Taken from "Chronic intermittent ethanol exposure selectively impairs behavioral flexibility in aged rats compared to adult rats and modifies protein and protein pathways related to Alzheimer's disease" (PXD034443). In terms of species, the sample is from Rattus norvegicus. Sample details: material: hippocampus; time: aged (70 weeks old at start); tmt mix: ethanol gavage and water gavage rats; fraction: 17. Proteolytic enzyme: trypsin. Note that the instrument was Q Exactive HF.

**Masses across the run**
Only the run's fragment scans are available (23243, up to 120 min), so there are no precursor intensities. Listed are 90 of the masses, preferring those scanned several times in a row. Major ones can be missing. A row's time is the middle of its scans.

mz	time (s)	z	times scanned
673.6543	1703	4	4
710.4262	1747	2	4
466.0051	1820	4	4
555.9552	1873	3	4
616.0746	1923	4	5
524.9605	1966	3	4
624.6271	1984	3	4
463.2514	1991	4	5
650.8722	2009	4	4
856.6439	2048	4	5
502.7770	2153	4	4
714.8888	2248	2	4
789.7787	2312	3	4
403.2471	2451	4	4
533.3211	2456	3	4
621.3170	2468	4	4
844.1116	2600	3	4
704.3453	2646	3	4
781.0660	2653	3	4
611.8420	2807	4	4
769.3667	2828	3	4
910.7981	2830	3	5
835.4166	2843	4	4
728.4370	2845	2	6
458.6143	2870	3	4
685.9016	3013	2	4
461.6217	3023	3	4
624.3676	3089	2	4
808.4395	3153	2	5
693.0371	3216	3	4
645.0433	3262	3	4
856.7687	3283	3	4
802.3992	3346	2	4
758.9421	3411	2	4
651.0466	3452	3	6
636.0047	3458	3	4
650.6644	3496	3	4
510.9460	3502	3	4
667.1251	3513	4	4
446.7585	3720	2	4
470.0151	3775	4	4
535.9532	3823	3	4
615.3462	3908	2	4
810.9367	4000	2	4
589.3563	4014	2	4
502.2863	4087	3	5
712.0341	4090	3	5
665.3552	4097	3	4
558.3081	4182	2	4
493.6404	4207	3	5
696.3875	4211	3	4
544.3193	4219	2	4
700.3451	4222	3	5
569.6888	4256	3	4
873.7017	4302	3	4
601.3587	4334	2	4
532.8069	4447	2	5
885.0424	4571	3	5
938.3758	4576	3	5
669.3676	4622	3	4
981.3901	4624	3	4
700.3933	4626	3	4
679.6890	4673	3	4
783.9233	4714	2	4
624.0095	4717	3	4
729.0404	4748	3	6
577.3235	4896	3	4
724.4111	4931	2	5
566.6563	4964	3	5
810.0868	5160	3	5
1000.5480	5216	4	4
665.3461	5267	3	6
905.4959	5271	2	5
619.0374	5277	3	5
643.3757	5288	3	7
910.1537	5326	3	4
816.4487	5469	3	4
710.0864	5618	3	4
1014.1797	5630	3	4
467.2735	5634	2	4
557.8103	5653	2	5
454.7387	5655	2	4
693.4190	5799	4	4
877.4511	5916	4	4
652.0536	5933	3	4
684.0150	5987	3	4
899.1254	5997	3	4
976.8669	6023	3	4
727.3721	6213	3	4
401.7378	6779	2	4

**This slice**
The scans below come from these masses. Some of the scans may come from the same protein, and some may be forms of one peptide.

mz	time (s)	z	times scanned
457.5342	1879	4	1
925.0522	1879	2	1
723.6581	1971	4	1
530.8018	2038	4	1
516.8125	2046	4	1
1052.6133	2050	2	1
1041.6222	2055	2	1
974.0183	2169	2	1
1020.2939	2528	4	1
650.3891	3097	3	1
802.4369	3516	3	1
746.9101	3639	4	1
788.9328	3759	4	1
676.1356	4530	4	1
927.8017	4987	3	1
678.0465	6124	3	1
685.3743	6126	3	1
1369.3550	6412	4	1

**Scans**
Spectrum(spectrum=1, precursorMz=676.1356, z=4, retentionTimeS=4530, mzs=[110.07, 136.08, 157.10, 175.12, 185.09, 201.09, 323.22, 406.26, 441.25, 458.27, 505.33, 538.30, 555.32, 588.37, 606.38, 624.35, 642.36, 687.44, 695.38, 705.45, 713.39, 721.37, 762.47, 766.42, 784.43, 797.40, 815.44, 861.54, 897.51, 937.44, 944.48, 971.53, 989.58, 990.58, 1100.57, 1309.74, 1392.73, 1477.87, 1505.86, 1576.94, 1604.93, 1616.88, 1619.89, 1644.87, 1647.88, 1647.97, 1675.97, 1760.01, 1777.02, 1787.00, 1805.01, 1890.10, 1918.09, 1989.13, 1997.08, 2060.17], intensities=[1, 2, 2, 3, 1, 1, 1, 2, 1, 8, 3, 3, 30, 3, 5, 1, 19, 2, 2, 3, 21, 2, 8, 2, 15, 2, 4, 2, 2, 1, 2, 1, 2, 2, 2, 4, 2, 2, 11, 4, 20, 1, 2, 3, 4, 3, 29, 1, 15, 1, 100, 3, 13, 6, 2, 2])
Peak annotations:
m/z 175.12: y(1)
m/z 458.27: y(4)
m/z 555.32: y(5)
m/z 642.36: y(6)
m/z 713.39: y(7)
m/z 784.43: y(8)
m/z 897.51: y(9)
m/z 1997.08: y(19)
m/z 406.26: b(1)
m/z 505.33: b(2)
m/z 606.38: b(3)
m/z 705.45: b(4)
m/z 762.47: b(5)
m/z 861.54: b(6)
m/z 990.58: b(7)
m/z 1309.74: b(9)
m/z 1505.86: b(11)
m/z 1604.93: b(12)
m/z 1675.97: b(13)
m/z 1805.01: b(14)
m/z 1918.09: b(15)
m/z 1989.13: b(16)
m/z 2060.17: b(17)
m/z 441.25: y(4)-17
m/z 538.30: y(5)-17
m/z 624.35: y(6)-18
m/z 695.38: y(7)-18
m/z 766.42: y(8)-18
m/z 588.37: b(3)-18
m/z 687.44: b(4)-18
m/z 1787.00: b(14)-18
m/z 1477.87: a(11)
m/z 1576.94: a(12)
m/z 1647.97: a(13)
m/z 1777.02: a(14)
m/z 1890.10: a(15)
m/z 157.10: internal-VG
m/z 185.09: internal-SP
m/z 201.09: internal-AE
m/z 136.08: imm Y
Best hit: [+304.2071]-TVTVGVEYRPVVAELAASPPSVR
ID confidence: secure, 99%
Competing matches: nothing close
From: Intercellular adhesion molecule 5 (Icam5, D4A435)

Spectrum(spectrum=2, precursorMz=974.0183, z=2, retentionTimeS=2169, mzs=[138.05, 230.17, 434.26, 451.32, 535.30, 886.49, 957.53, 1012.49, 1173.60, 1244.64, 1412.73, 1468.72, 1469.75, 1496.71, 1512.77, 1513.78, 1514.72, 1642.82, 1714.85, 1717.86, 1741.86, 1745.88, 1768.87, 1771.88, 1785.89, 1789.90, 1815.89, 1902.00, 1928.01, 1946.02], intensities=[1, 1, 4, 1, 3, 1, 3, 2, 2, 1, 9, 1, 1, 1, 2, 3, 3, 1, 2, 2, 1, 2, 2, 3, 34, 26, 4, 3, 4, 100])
Peak annotations:
m/z 451.32: y(1)
m/z 1173.60: y(9)
m/z 1244.64: y(10)
m/z 1412.73: y(12)
m/z 1513.78: y(13)
m/z 434.26: b(1)
m/z 535.30: b(2)
m/z 1012.49: b(7)
m/z 1496.71: b(13)
m/z 1468.72: a(13)
Best hit: [+304.2071]-ETPAASEAPSSAAK[+304.2071] with a sodium ion in place of a proton (+21.982 Da); the site is not settled
ID confidence: uncertain, 40%
Competing matches: nothing close
From: Brain acid soluble protein 1 (Basp1, Q05175), if the peptide is right

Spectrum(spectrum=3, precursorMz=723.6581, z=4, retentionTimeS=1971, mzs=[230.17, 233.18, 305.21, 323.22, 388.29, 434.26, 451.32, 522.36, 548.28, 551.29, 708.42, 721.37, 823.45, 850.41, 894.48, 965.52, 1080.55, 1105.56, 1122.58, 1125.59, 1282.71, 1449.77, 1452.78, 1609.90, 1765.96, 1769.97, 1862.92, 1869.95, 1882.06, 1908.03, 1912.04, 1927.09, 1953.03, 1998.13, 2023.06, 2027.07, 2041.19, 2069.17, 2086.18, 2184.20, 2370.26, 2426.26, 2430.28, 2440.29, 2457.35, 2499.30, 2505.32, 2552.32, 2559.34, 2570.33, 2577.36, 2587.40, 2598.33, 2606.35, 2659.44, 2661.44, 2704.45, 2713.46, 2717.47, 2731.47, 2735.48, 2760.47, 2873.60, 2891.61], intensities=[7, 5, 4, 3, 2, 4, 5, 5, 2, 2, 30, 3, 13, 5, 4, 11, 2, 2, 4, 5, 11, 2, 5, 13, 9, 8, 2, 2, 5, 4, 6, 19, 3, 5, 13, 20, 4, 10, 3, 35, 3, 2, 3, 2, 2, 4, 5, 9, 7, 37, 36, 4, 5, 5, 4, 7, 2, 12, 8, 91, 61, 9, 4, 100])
Peak annotations:
m/z 451.32: y(1)
m/z 522.36: y(2)
m/z 708.42: y(4)
m/z 823.45: y(5)
m/z 894.48: y(6)
m/z 965.52: y(7)
m/z 1080.55: y(8)
m/z 1609.90: y(10)
m/z 434.26: b(1)
m/z 721.37: b(4)
m/z 850.41: b(5)
m/z 1282.71: b(6)
m/z 1927.09: b(9)
m/z 1998.13: b(10)
m/z 2069.17: b(11)
m/z 2184.20: b(12)
m/z 2370.26: b(14)
m/z 2891.61: parent
m/z 305.21: intact tag
Best hit: [+304.2071]-ESAEEK[+304.2071]PK[+304.2071]DAADGEAK[+304.2071]
ID confidence: secure, 99%
Competing matches: nothing close
From: Brain acid soluble protein 1 (Basp1, Q05175)

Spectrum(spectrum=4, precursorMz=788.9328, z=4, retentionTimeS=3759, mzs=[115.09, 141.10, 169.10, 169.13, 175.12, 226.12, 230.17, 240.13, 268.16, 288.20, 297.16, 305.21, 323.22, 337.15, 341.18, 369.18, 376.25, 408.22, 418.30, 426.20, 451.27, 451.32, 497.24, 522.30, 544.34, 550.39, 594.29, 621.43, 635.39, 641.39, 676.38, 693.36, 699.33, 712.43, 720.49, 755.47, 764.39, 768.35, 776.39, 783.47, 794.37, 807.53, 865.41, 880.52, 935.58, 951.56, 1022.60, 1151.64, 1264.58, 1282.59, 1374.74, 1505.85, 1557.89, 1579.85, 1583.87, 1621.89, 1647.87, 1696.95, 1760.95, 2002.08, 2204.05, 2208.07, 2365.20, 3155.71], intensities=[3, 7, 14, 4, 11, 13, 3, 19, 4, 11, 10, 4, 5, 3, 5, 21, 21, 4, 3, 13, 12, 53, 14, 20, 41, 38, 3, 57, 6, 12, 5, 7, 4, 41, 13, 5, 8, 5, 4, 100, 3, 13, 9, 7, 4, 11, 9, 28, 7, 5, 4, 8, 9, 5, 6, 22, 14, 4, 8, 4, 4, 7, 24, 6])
Peak annotations:
m/z 451.32: y(1)
m/z 550.39: y(2)
m/z 621.43: y(3)
m/z 720.49: y(4)
m/z 807.53: y(5)
m/z 935.58: y(6)
m/z 1505.85: y(12)
m/z 376.25: b(1)
m/z 544.34: b(3)
m/z 641.39: b(4)
m/z 712.43: b(5)
m/z 783.47: b(6)
m/z 880.52: b(7)
m/z 951.56: b(8)
m/z 1022.60: b(9)
m/z 1151.64: b(10)
m/z 1647.87: b(15)
m/z 755.47: a(6)
m/z 141.10: internal-PA-28
m/z 169.10: internal-PA
m/z 226.12: internal-PQ
m/z 240.13: internal-APA
m/z 268.16: internal-APV
m/z 297.16: internal-PQA
m/z 369.18: internal-PAAE
m/z 408.22: internal-PAPAA
m/z 426.20: internal-AEPQ
m/z 497.24: internal-PQAEA
m/z 594.29: internal-PAAEPQ
m/z 305.21: intact tag
Best hit: [+304.2071]-APAPAAPAAEPQAEAPVASSEQSVAVK[+304.2071]
ID confidence: secure, 99%
Competing matches: nothing close
From: Brain acid soluble protein 1 (Basp1, Q05175)

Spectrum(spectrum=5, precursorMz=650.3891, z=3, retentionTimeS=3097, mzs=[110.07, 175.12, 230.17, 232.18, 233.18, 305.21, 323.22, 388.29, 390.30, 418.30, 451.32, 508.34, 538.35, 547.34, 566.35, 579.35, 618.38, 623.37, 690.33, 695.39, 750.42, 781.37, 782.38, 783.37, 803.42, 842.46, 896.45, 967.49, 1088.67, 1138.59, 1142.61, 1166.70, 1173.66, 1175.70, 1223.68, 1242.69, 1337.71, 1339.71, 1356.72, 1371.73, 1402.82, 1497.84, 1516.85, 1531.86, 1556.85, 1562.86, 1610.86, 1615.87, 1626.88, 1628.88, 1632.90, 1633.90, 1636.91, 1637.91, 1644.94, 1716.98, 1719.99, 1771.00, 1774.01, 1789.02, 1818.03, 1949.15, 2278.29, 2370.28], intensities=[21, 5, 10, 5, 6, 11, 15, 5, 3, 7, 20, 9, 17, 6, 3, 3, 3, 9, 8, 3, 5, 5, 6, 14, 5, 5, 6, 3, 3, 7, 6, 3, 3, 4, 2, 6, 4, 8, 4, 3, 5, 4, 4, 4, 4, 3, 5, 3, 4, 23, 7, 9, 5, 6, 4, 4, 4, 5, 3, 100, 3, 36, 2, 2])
Peak annotations:
m/z 451.32: y(1)
m/z 566.35: y(2)
m/z 695.39: y(3)
m/z 842.46: y(4)
m/z 1402.82: y(7)
m/z 1531.86: y(8)
m/z 418.30: b(1)
m/z 547.34: b(2)
m/z 618.38: b(3)
m/z 390.30: a(1)
m/z 1949.15: parent
m/z 305.21: intact tag
Best hit: [+304.2071]-LEAGK[+304.2071]FEDK[+304.2071]
ID confidence: probable, 90%
Competing matches: nothing close
From: NAD(+) hydrolase SARM1 (Sarm1, D3ZUM2)

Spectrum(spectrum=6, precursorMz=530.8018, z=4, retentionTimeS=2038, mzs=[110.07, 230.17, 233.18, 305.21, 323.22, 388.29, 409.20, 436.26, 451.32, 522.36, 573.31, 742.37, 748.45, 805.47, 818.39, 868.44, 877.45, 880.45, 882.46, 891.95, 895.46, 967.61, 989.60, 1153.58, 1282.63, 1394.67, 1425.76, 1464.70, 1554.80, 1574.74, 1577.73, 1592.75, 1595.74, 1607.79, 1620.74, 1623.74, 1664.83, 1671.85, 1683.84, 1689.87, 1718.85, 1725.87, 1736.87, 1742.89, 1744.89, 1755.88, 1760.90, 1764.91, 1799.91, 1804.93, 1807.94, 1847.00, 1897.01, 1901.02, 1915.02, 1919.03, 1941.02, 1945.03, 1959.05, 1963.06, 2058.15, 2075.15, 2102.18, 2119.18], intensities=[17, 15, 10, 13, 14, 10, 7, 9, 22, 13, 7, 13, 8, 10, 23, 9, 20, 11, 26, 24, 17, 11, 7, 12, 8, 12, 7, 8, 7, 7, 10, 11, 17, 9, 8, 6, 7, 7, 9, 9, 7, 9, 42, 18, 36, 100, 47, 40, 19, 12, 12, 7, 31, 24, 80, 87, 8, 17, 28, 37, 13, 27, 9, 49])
Peak annotations: none made
Best hit: no peptide assigned

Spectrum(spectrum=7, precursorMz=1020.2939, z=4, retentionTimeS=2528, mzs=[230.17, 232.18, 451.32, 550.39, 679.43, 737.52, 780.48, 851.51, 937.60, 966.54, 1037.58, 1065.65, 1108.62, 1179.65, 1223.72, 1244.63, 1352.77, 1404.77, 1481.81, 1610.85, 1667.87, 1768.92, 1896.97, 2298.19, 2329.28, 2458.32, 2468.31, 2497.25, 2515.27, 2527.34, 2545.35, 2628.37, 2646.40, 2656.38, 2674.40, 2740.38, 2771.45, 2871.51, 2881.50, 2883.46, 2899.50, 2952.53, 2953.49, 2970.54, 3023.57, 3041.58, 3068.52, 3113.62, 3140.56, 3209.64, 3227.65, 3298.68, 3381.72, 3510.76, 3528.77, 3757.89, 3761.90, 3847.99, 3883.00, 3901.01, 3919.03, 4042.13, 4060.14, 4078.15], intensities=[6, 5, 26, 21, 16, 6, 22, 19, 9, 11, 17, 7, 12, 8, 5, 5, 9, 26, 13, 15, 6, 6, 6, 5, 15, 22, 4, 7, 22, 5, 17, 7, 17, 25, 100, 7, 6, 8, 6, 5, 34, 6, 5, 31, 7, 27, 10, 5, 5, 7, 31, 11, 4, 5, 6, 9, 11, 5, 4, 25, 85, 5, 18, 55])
Peak annotations:
m/z 451.32: y(1)
m/z 550.39: y(2)
m/z 679.43: y(3)
m/z 780.48: y(4)
m/z 851.51: y(5)
m/z 966.54: y(6)
m/z 1037.58: y(7)
m/z 1108.62: y(8)
m/z 1179.65: y(9)
m/z 1404.77: y(11)
m/z 2468.31: y(18)
m/z 737.52: b(1)
m/z 937.60: b(3)
m/z 1065.65: b(5)
m/z 1223.72: b(7)
m/z 1352.77: b(8)
m/z 1481.81: b(9)
m/z 1610.85: b(10)
m/z 1667.87: b(11)
m/z 1768.92: b(12)
m/z 1896.97: b(13)
m/z 2329.28: b(14)
m/z 2458.32: b(15)
m/z 2545.35: b(16)
m/z 2674.40: b(17)
m/z 2771.45: b(18)
m/z 2899.50: b(19)
m/z 2970.54: b(20)
m/z 3041.58: b(21)
m/z 3227.65: b(23)
m/z 3298.68: b(24)
m/z 3528.77: b(26)
m/z 2527.34: b(16)-18
m/z 2656.38: b(17)-18
m/z 2881.50: b(19)-18
m/z 2952.53: b(20)-18
m/z 2953.49: b(20)-17
m/z 3023.57: b(21)-18
m/z 3209.64: b(23)-18
m/z 3381.72: b(25)-18
m/z 3510.76: b(26)-18
m/z 2646.40: a(17)
m/z 2871.51: a(19)
m/z 4078.15: parent
Best hit: [+304.2071]-K[+304.2071]AEGAGTEEEGTQK[+304.2071]ESEPQAAADATEVK[+304.2071]
ID confidence: secure, 99%
Competing matches: nothing close
From: Brain acid soluble protein 1 (Basp1, Q05175)

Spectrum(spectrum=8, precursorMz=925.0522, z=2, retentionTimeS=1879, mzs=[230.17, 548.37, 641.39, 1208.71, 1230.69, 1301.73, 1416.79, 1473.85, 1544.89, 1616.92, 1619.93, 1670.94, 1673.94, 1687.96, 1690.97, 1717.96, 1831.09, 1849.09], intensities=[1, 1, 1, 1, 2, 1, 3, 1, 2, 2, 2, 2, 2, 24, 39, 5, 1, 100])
Peak annotations:
m/z 548.37: y(2)
m/z 1473.85: y(8)
m/z 1230.69: b(6)
m/z 1301.73: b(7)
m/z 1849.09: parent
Best hit: [+304.2071]-AAAK[+304.2071]EEAPK[+304.2071] and a sodium ion in place of a proton (+21.982 Da), position not fixed by the fragments
ID confidence: uncertain, 40%
Competing matches: nothing close
From: Brain acid soluble protein 1 (Basp1, Q05175), if the peptide is right

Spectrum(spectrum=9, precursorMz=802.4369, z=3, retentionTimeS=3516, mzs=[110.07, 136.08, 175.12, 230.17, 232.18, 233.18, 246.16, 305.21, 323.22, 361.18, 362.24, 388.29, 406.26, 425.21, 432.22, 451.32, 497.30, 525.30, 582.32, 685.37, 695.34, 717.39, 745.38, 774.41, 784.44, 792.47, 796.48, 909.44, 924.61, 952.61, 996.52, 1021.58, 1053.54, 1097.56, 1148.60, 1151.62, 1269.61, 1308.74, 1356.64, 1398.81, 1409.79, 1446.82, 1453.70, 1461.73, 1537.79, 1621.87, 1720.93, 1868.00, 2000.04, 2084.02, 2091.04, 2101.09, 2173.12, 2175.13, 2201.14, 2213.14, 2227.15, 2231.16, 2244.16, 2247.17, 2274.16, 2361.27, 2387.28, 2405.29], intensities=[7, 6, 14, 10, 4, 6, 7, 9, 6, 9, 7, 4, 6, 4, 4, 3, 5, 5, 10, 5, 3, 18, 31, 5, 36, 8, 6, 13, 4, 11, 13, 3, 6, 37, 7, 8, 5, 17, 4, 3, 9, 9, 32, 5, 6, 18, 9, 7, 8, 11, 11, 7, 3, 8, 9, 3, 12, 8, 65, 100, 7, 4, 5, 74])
Peak annotations:
m/z 175.12: y(1)
m/z 425.21: y(3)
m/z 685.37: y(5)
m/z 784.44: y(6)
m/z 996.52: y(8)
m/z 1097.56: y(9)
m/z 1269.61: y(11)
m/z 1356.64: y(12)
m/z 1453.70: y(13)
m/z 2000.04: y(16)
m/z 406.26: b(1)
m/z 952.61: b(4)
m/z 1308.74: b(8)
m/z 1409.79: b(9)
m/z 1621.87: b(11)
m/z 1720.93: b(12)
m/z 1868.00: b(13)
m/z 924.61: a(4)
m/z 2405.29: parent
m/z 136.08: imm Y
m/z 305.21: intact tag
Best hit: [+304.2071]-TGGK[+304.2071]PSGDTPDVFISYR
ID confidence: secure, 99%
Competing matches: nothing close
From: NAD(+) hydrolase SARM1 (Sarm1, D3ZUM2)

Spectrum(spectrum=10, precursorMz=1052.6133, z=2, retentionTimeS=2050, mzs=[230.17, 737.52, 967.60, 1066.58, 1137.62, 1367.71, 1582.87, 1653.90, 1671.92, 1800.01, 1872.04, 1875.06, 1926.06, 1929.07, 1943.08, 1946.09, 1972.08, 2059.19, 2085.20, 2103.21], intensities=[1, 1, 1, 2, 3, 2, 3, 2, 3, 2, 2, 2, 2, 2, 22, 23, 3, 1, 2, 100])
Peak annotations:
m/z 1066.58: y(8)
m/z 1137.62: y(9)
m/z 1367.71: y(11)
m/z 737.52: b(1)
m/z 967.60: b(3)
m/z 1582.87: b(10)
m/z 1653.90: b(11)
Best hit: [+304.2071]-K[+304.2071]TEAPAAGPEAK[+304.2071] with a sodium ion in place of a proton (+21.982 Da) (unlocalised)
ID confidence: uncertain, 40%
Competing matches: nothing close
From: Brain acid soluble protein 1 (Basp1, Q05175), if the peptide is right

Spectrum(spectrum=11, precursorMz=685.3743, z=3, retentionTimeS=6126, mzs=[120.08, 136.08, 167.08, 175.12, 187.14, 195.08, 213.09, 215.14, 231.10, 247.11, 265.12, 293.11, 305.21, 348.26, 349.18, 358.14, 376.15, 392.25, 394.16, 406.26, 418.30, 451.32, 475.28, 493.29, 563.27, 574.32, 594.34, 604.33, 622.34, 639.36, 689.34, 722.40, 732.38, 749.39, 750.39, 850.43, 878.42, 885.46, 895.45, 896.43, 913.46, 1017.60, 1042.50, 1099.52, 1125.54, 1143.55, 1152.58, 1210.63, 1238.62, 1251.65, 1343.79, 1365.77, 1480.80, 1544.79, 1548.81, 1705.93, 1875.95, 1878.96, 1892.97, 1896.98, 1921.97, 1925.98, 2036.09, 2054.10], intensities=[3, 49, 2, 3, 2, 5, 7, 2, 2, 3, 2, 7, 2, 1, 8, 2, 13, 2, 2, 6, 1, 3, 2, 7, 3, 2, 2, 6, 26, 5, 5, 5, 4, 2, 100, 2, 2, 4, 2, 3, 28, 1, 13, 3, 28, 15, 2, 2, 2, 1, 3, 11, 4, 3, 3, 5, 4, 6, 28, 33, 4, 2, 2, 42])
Peak annotations: none made
Best hit: unknown

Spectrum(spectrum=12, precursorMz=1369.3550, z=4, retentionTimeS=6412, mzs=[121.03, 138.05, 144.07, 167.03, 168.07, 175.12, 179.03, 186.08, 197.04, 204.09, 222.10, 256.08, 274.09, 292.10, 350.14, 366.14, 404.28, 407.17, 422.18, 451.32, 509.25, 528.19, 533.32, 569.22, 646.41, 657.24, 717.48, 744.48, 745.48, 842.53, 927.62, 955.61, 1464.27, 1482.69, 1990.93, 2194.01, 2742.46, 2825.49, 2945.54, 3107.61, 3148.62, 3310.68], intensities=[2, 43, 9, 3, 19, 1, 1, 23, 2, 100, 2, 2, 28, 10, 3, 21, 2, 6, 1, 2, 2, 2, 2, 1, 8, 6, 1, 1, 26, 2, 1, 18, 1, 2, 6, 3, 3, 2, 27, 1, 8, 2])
Peak annotations:
m/z 175.12: y(1)
m/z 422.18: y(3)
m/z 404.28: b(1)
m/z 533.32: b(2)
m/z 646.41: b(3)
m/z 745.48: b(4)
m/z 842.53: b(5)
m/z 955.61: b(6)
m/z 717.48: a(4)
m/z 927.62: a(6)
m/z 138.05: HexNAc fragment
m/z 144.07: HexNAc fragment
m/z 168.07: HexNAc-2H2O
m/z 186.08: HexNAc-H2O
m/z 204.09: HexNAc
m/z 274.09: NeuAc-H2O
m/z 292.10: NeuAc
m/z 366.14: HexHexNAc
m/z 528.19: Hex2HexNAc
m/z 657.24: HexHexNAcNeuAc
m/z 2742.46: Y0
m/z 2945.54: Y1
m/z 3148.62: Y2
m/z 3310.68: Y3
m/z 509.25: internal-PPWQ
Best hit: [+304.2071]-VELVPLPPWQPVGEN[+2731.9575]FTLSC[+57.0215]R
ID confidence: probable, 90%
Competing matches: nothing close
From: Intercellular adhesion molecule 5 (Icam5, D4A435)

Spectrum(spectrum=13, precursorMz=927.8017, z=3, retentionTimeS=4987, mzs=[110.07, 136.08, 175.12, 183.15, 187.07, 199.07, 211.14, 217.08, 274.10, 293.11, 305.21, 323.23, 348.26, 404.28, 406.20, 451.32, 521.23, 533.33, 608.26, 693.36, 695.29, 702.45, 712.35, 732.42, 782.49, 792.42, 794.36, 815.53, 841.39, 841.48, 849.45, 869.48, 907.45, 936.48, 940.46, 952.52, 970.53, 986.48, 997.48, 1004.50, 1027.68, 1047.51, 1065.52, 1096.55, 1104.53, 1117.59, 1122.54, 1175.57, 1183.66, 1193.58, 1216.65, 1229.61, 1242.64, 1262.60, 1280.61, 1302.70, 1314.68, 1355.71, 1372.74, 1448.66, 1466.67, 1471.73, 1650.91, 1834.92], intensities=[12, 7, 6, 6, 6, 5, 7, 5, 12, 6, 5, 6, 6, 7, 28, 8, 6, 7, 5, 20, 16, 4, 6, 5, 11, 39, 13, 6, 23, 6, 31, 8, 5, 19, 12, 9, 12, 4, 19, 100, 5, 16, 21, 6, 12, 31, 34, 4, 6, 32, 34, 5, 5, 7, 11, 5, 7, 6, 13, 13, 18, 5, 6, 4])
Peak annotations:
m/z 175.12: y(1)
m/z 406.20: y(4)
m/z 521.23: y(5)
m/z 608.26: y(6)
m/z 695.29: y(7)
m/z 794.36: y(8)
m/z 907.45: y(9)
m/z 1004.50: y(10)
m/z 1117.59: y(11)
m/z 1216.65: y(12)
m/z 1372.74: y(14)
m/z 404.28: b(1)
m/z 533.33: b(2)
m/z 693.36: b(3)
m/z 792.42: b(4)
m/z 849.45: b(5)
m/z 936.48: b(6)
m/z 1065.52: b(7)
m/z 1122.54: b(8)
m/z 1193.58: b(9)
m/z 1280.61: b(10)
m/z 1466.67: b(12)
m/z 986.48: y(10)-18
m/z 1355.71: y(14)-17
m/z 1047.51: b(7)-18
m/z 1104.53: b(8)-18
m/z 1175.57: b(9)-18
m/z 1262.60: b(10)-18
m/z 1448.66: b(12)-18
m/z 183.15: internal-LP-28
m/z 187.07: internal-EG
m/z 199.07: internal-SE-18
m/z 211.14: internal-LP
m/z 217.08: internal-SE
m/z 274.10: internal-GSE
m/z 305.21: intact tag
Best hit: [+304.2071]-VEC[+57.0215]VGSEGASEGVVLPLVSSN[+0.9840]SGSR
ID confidence: secure, 99%
Competing matches: nothing close
From: Intercellular adhesion molecule 5 (Icam5, D4A435)

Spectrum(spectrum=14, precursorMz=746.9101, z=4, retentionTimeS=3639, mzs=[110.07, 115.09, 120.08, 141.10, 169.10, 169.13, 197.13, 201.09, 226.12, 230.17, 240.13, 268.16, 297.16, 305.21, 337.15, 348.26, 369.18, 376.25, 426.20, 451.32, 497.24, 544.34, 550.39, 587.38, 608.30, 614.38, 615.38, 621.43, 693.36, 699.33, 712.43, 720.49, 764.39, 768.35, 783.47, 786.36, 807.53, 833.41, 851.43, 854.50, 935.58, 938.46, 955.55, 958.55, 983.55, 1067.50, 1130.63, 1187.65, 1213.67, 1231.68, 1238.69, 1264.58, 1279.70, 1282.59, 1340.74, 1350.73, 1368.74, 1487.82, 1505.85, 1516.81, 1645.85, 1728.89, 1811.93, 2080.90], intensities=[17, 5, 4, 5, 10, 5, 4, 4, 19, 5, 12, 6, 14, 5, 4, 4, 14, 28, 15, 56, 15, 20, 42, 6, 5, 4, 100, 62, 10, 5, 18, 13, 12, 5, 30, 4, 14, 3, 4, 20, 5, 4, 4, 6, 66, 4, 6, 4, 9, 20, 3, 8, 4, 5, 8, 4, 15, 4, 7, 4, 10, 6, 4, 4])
Relative to scan 4, this peptide measures about 168.09 Da lighter. Recurring here: that scan's b(3), y(1), y(2), y(3), y(4), y(5), y(6) and y(12). Moved by the same mass: scan 4's b(6) to 615.38 (b(4) here), b(7) to 712.43 (b(5) here), b(8) to 783.47 (b(6) here), b(9) to 854.50 (b(7) here), b(10) to 983.55 (b(8) here).
Peak annotations:
m/z 451.32: y(1)
m/z 550.39: y(2)
m/z 621.43: y(3)
m/z 720.49: y(4)
m/z 807.53: y(5)
m/z 935.58: y(6)
m/z 1238.69: y(9)
m/z 1505.85: y(12)
m/z 376.25: b(1)
m/z 544.34: b(3)
m/z 615.38: b(4)
m/z 712.43: b(5)
m/z 783.47: b(6)
m/z 854.50: b(7)
m/z 983.55: b(8)
m/z 1279.70: b(11)
m/z 348.26: a(1)
m/z 587.38: a(4)
m/z 955.55: a(8)
m/z 141.10: internal-PA-28
m/z 169.10: internal-PA
m/z 169.13: internal-PV-28
m/z 197.13: internal-PV
m/z 201.09: internal-AE
m/z 226.12: internal-PQ
m/z 240.13: internal-PAA
m/z 268.16: internal-APV
m/z 297.16: internal-PQA
m/z 369.18: internal-PAAE
m/z 426.20: internal-AEPQ
m/z 497.24: internal-PQAEA
m/z 305.21: intact tag
Best hit: [+304.2071]-APAAPAAEPQAEAPVASSEQSVAVK[+304.2071]
ID confidence: secure, 99%
Competing matches: nothing close
From: Brain acid soluble protein 1 (Basp1, Q05175)

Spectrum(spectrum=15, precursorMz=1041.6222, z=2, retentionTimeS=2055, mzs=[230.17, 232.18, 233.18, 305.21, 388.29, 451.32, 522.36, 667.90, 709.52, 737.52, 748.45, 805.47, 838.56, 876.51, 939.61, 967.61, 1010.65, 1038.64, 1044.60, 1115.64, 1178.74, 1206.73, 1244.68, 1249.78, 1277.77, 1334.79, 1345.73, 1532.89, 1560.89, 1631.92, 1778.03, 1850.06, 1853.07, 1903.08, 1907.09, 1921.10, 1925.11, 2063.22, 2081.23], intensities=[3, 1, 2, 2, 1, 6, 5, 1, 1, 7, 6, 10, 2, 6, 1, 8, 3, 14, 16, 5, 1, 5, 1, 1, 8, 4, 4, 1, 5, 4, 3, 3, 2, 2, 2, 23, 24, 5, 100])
Peak annotations:
m/z 451.32: y(1)
m/z 522.36: y(2)
m/z 748.45: y(4)
m/z 805.47: y(5)
m/z 876.51: y(6)
m/z 1044.60: y(8)
m/z 1115.64: y(9)
m/z 1244.68: y(10)
m/z 1345.73: y(11)
m/z 737.52: b(1)
m/z 838.56: b(2)
m/z 967.61: b(3)
m/z 1038.64: b(4)
m/z 1206.73: b(6)
m/z 1277.77: b(7)
m/z 1334.79: b(8)
m/z 667.90: b(8)^2+
m/z 1560.89: b(10)
m/z 1631.92: b(11)
m/z 709.52: a(1)
m/z 939.61: a(3)
m/z 1010.65: a(4)
m/z 1178.74: a(6)
m/z 1249.78: a(7)
m/z 1532.89: a(10)
m/z 305.21: intact tag
Best hit: [+304.2071]-K[+304.2071]TEAPAAGPEAK[+304.2071]
ID confidence: secure, 99%
Competing matches: nothing close
From: Brain acid soluble protein 1 (Basp1, Q05175)

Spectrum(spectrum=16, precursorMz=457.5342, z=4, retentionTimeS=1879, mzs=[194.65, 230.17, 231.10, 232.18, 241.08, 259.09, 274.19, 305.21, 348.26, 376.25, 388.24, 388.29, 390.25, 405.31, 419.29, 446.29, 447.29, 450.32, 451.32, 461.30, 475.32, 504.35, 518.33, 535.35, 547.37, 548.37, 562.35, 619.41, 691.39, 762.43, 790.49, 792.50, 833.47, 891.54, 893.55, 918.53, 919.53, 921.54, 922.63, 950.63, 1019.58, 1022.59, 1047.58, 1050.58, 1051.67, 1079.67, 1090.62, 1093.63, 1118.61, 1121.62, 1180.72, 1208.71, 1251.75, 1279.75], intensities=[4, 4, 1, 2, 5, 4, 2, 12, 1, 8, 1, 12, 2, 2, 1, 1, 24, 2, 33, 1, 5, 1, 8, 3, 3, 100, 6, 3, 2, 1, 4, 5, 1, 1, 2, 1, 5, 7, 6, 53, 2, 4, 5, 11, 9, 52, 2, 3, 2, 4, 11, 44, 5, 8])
Peak annotations:
m/z 451.32: y(1)
m/z 548.37: y(2)
m/z 619.41: y(3)
m/z 376.25: b(1)
m/z 447.29: b(2)
m/z 518.33: b(3)
m/z 950.63: b(4)
m/z 1079.67: b(5)
m/z 1208.71: b(6)
m/z 1279.75: b(7)
m/z 348.26: a(1)
m/z 419.29: a(2)
m/z 922.63: a(4)
m/z 1051.67: a(5)
m/z 1180.72: a(6)
m/z 1251.75: a(7)
m/z 231.10: internal-EE-28
m/z 241.08: internal-EE-18
m/z 259.09: internal-EE
m/z 504.35: internal-AK[+304.2071]
m/z 562.35: internal-K[+304.2071]E
m/z 691.39: internal-K[+304.2071]EE
m/z 762.43: internal-AK[+304.2071]EE
m/z 305.21: intact tag
Best hit: [+304.2071]-AAAK[+304.2071]EEAPK[+304.2071]
ID confidence: secure, 99%
Competing matches: nothing close
From: Brain acid soluble protein 1 (Basp1, Q05175)

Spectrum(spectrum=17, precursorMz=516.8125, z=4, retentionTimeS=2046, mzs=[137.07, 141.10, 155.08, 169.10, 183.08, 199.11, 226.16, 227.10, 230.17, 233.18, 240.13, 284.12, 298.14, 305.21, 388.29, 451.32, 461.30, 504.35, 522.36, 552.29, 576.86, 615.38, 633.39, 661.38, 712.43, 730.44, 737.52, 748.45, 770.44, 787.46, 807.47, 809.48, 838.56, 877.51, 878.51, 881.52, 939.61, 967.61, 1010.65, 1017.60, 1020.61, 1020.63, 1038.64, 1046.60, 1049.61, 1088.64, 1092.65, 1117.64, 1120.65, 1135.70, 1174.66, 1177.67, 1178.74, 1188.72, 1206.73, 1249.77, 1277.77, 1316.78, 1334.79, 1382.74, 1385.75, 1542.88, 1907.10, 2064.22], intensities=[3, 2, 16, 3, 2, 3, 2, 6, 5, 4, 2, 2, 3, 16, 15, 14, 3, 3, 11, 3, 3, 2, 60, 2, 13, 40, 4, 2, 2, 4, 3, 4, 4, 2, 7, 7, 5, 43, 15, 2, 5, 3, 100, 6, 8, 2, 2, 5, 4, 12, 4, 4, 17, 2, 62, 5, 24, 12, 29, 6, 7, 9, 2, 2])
Against scan 15, this peptide measures about 18.01 Da lighter. Shared peaks include scan 15's b(2), b(3), b(4), b(6), b(7), b(8), y(1) and y(2). Shifted by that mass: that scan's b(10) to 1542.88, y(4) to 730.44, y(5) to 787.46.
Peak annotations:
m/z 451.32: y(1)
m/z 226.16: y(1)^2+
m/z 522.36: y(2)
m/z 633.39: y(3)
m/z 730.44: y(4)
m/z 787.46: y(5)
m/z 737.52: b(1)
m/z 838.56: b(2)
m/z 967.61: b(3)
m/z 1038.64: b(4)
m/z 1135.70: b(5)
m/z 1206.73: b(6)
m/z 1277.77: b(7)
m/z 1334.79: b(8)
m/z 1542.88: b(10)
m/z 504.35: y(2)-18
m/z 615.38: y(3)-18
m/z 712.43: y(4)-18
m/z 770.44: y(5)-17
m/z 1020.63: b(4)-18
m/z 1188.72: b(6)-18
m/z 1316.78: b(8)-18
m/z 939.61: a(3)
m/z 1010.65: a(4)
m/z 1178.74: a(6)
m/z 1249.77: a(7)
m/z 2064.22: parent
m/z 141.10: internal-AP-28
m/z 155.08: internal-GP
m/z 169.10: internal-AP
m/z 183.08: internal-E[-18.0106]A
m/z 240.13: internal-APA
m/z 298.14: internal-EAP
m/z 305.21: intact tag
Best hit: [+304.2071]-K[+304.2071]TEAPAAGPE[-18.0106]AK[+304.2071]
ID confidence: probable, 90%
Competing matches: nothing close
From: Brain acid soluble protein 1 (Basp1, Q05175)

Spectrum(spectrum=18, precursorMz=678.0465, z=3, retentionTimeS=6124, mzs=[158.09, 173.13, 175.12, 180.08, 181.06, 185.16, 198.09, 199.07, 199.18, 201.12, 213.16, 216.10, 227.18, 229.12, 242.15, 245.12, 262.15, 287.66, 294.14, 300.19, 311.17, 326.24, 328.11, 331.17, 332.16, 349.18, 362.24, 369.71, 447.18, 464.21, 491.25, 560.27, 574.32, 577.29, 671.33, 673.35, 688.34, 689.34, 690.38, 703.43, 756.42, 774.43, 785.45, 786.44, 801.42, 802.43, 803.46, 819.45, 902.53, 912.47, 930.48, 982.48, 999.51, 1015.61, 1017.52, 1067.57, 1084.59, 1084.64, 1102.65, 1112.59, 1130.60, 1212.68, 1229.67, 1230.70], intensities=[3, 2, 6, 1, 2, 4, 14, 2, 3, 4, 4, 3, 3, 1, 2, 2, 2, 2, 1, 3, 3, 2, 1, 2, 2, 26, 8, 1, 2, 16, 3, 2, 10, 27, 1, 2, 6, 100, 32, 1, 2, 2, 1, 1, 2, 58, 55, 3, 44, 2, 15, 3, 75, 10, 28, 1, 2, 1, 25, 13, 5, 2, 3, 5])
Peak annotations:
m/z 175.12: y(1)
m/z 262.15: y(2)
m/z 349.18: y(3)
m/z 464.21: y(4)
m/z 577.29: y(5)
m/z 690.38: y(6)
m/z 803.46: y(7)
m/z 902.53: y(8)
m/z 1015.61: y(9)
m/z 1102.65: y(10)
m/z 1230.70: y(11)
m/z 362.24: b(1)
m/z 574.32: b(3)
m/z 689.34: b(4)
m/z 802.43: b(5)
m/z 930.48: b(6)
m/z 1017.52: b(7)
m/z 1130.60: b(8)
m/z 1229.67: b(9)
m/z 158.09: y(1)-17
m/z 245.12: y(2)-17
m/z 331.17: y(3)-18
m/z 332.16: y(3)-17
m/z 447.18: y(4)-17
m/z 560.27: y(5)-17
m/z 673.35: y(6)-17
m/z 785.45: y(7)-18
m/z 786.44: y(7)-17
m/z 1084.64: y(10)-18
m/z 671.33: b(4)-18
m/z 912.47: b(6)-18
m/z 999.51: b(7)-18
m/z 1112.59: b(8)-18
m/z 774.43: a(5)
m/z 173.13: internal-SL-28
m/z 185.16: internal-LV-28
m/z 198.09: internal-QS-18
m/z 199.18: internal-LL-28
m/z 201.12: internal-SL
m/z 213.16: internal-LV
m/z 216.10: internal-QS
m/z 227.18: internal-LL
m/z 229.12: internal-DL
m/z 242.15: internal-LQ
m/z 300.19: internal-SLV
m/z 326.24: internal-LVL
m/z 328.11: internal-PDD
Best hit: [+304.2071]-GPDDLQSLVLLLDSSR
ID confidence: secure, 99%
Competing matches: nothing close
From: NAD(+) hydrolase SARM1 (Sarm1, D3ZUM2)

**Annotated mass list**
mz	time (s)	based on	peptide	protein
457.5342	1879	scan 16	[+304.2071]-AAAK[+304.2071]EEAPK[+304.2071]	Basp1
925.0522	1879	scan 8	[+304.2071]-AAAK[+304.2071]EEAPK[+304.2071], carrying a sodium ion in place of a proton (+21.982 Da) at an undetermined site (only a guess)	Basp1, if the peptide is right
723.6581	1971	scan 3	[+304.2071]-ESAEEK[+304.2071]PK[+304.2071]DAADGEAK[+304.2071]	Basp1
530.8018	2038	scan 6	unlabelled	-
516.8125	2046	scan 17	[+304.2071]-K[+304.2071]TEAPAAGPE[-18.0106]AK[+304.2071]	Basp1
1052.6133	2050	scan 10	[+304.2071]-K[+304.2071]TEAPAAGPEAK[+304.2071], carrying a sodium ion in place of a proton (+21.982 Da) at an undetermined site (only a guess)	Basp1, if the peptide is right
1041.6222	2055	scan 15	[+304.2071]-K[+304.2071]TEAPAAGPEAK[+304.2071]	Basp1
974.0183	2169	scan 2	[+304.2071]-ETPAASEAPSSAAK[+304.2071] with a sodium ion in place of a proton (+21.982 Da) (unlocalised) (only a guess)	Basp1, if the peptide is right
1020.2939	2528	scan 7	[+304.2071]-K[+304.2071]AEGAGTEEEGTQK[+304.2071]ESEPQAAADATEVK[+304.2071]	Basp1
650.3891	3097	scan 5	[+304.2071]-LEAGK[+304.2071]FEDK[+304.2071]	Sarm1
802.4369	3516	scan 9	[+304.2071]-TGGK[+304.2071]PSGDTPDVFISYR	Sarm1
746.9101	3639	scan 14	[+304.2071]-APAAPAAEPQAEAPVASSEQSVAVK[+304.2071]	Basp1
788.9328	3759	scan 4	[+304.2071]-APAPAAPAAEPQAEAPVASSEQSVAVK[+304.2071]	Basp1
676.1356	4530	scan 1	[+304.2071]-TVTVGVEYRPVVAELAASPPSVR	Icam5
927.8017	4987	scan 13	[+304.2071]-VEC[+57.0215]VGSEGASEGVVLPLVSSN[+0.9840]SGSR	Icam5
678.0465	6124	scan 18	[+304.2071]-GPDDLQSLVLLLDSSR	Sarm1
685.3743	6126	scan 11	unlabelled	-
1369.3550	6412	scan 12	[+304.2071]-VELVPLPPWQPVGEN[+2731.9575]FTLSC[+57.0215]R	Icam5

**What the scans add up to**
- Scans 1, 12 and 13: 3 peptides of Intercellular adhesion molecule 5 (Icam5, D4A435). These scans cover residues 123-143, 605-629 and 736-758 of its 917 residues.
- Scans 3, 4, 7, 14, 15, 16 and 17: 6 peptides of Brain acid soluble protein 1 (Basp1, Q05175). These scans cover residues 25-68, 77-85, 146-157 and 193-219 of its 220 residues. Scans 2, 8 and 10 may belong here too.
- Scans 5, 9 and 18: 3 peptides of NAD(+) hydrolase SARM1 (Sarm1, D3ZUM2). These scans cover residues 323-338, 553-569 and 598-606 of its 724 residues.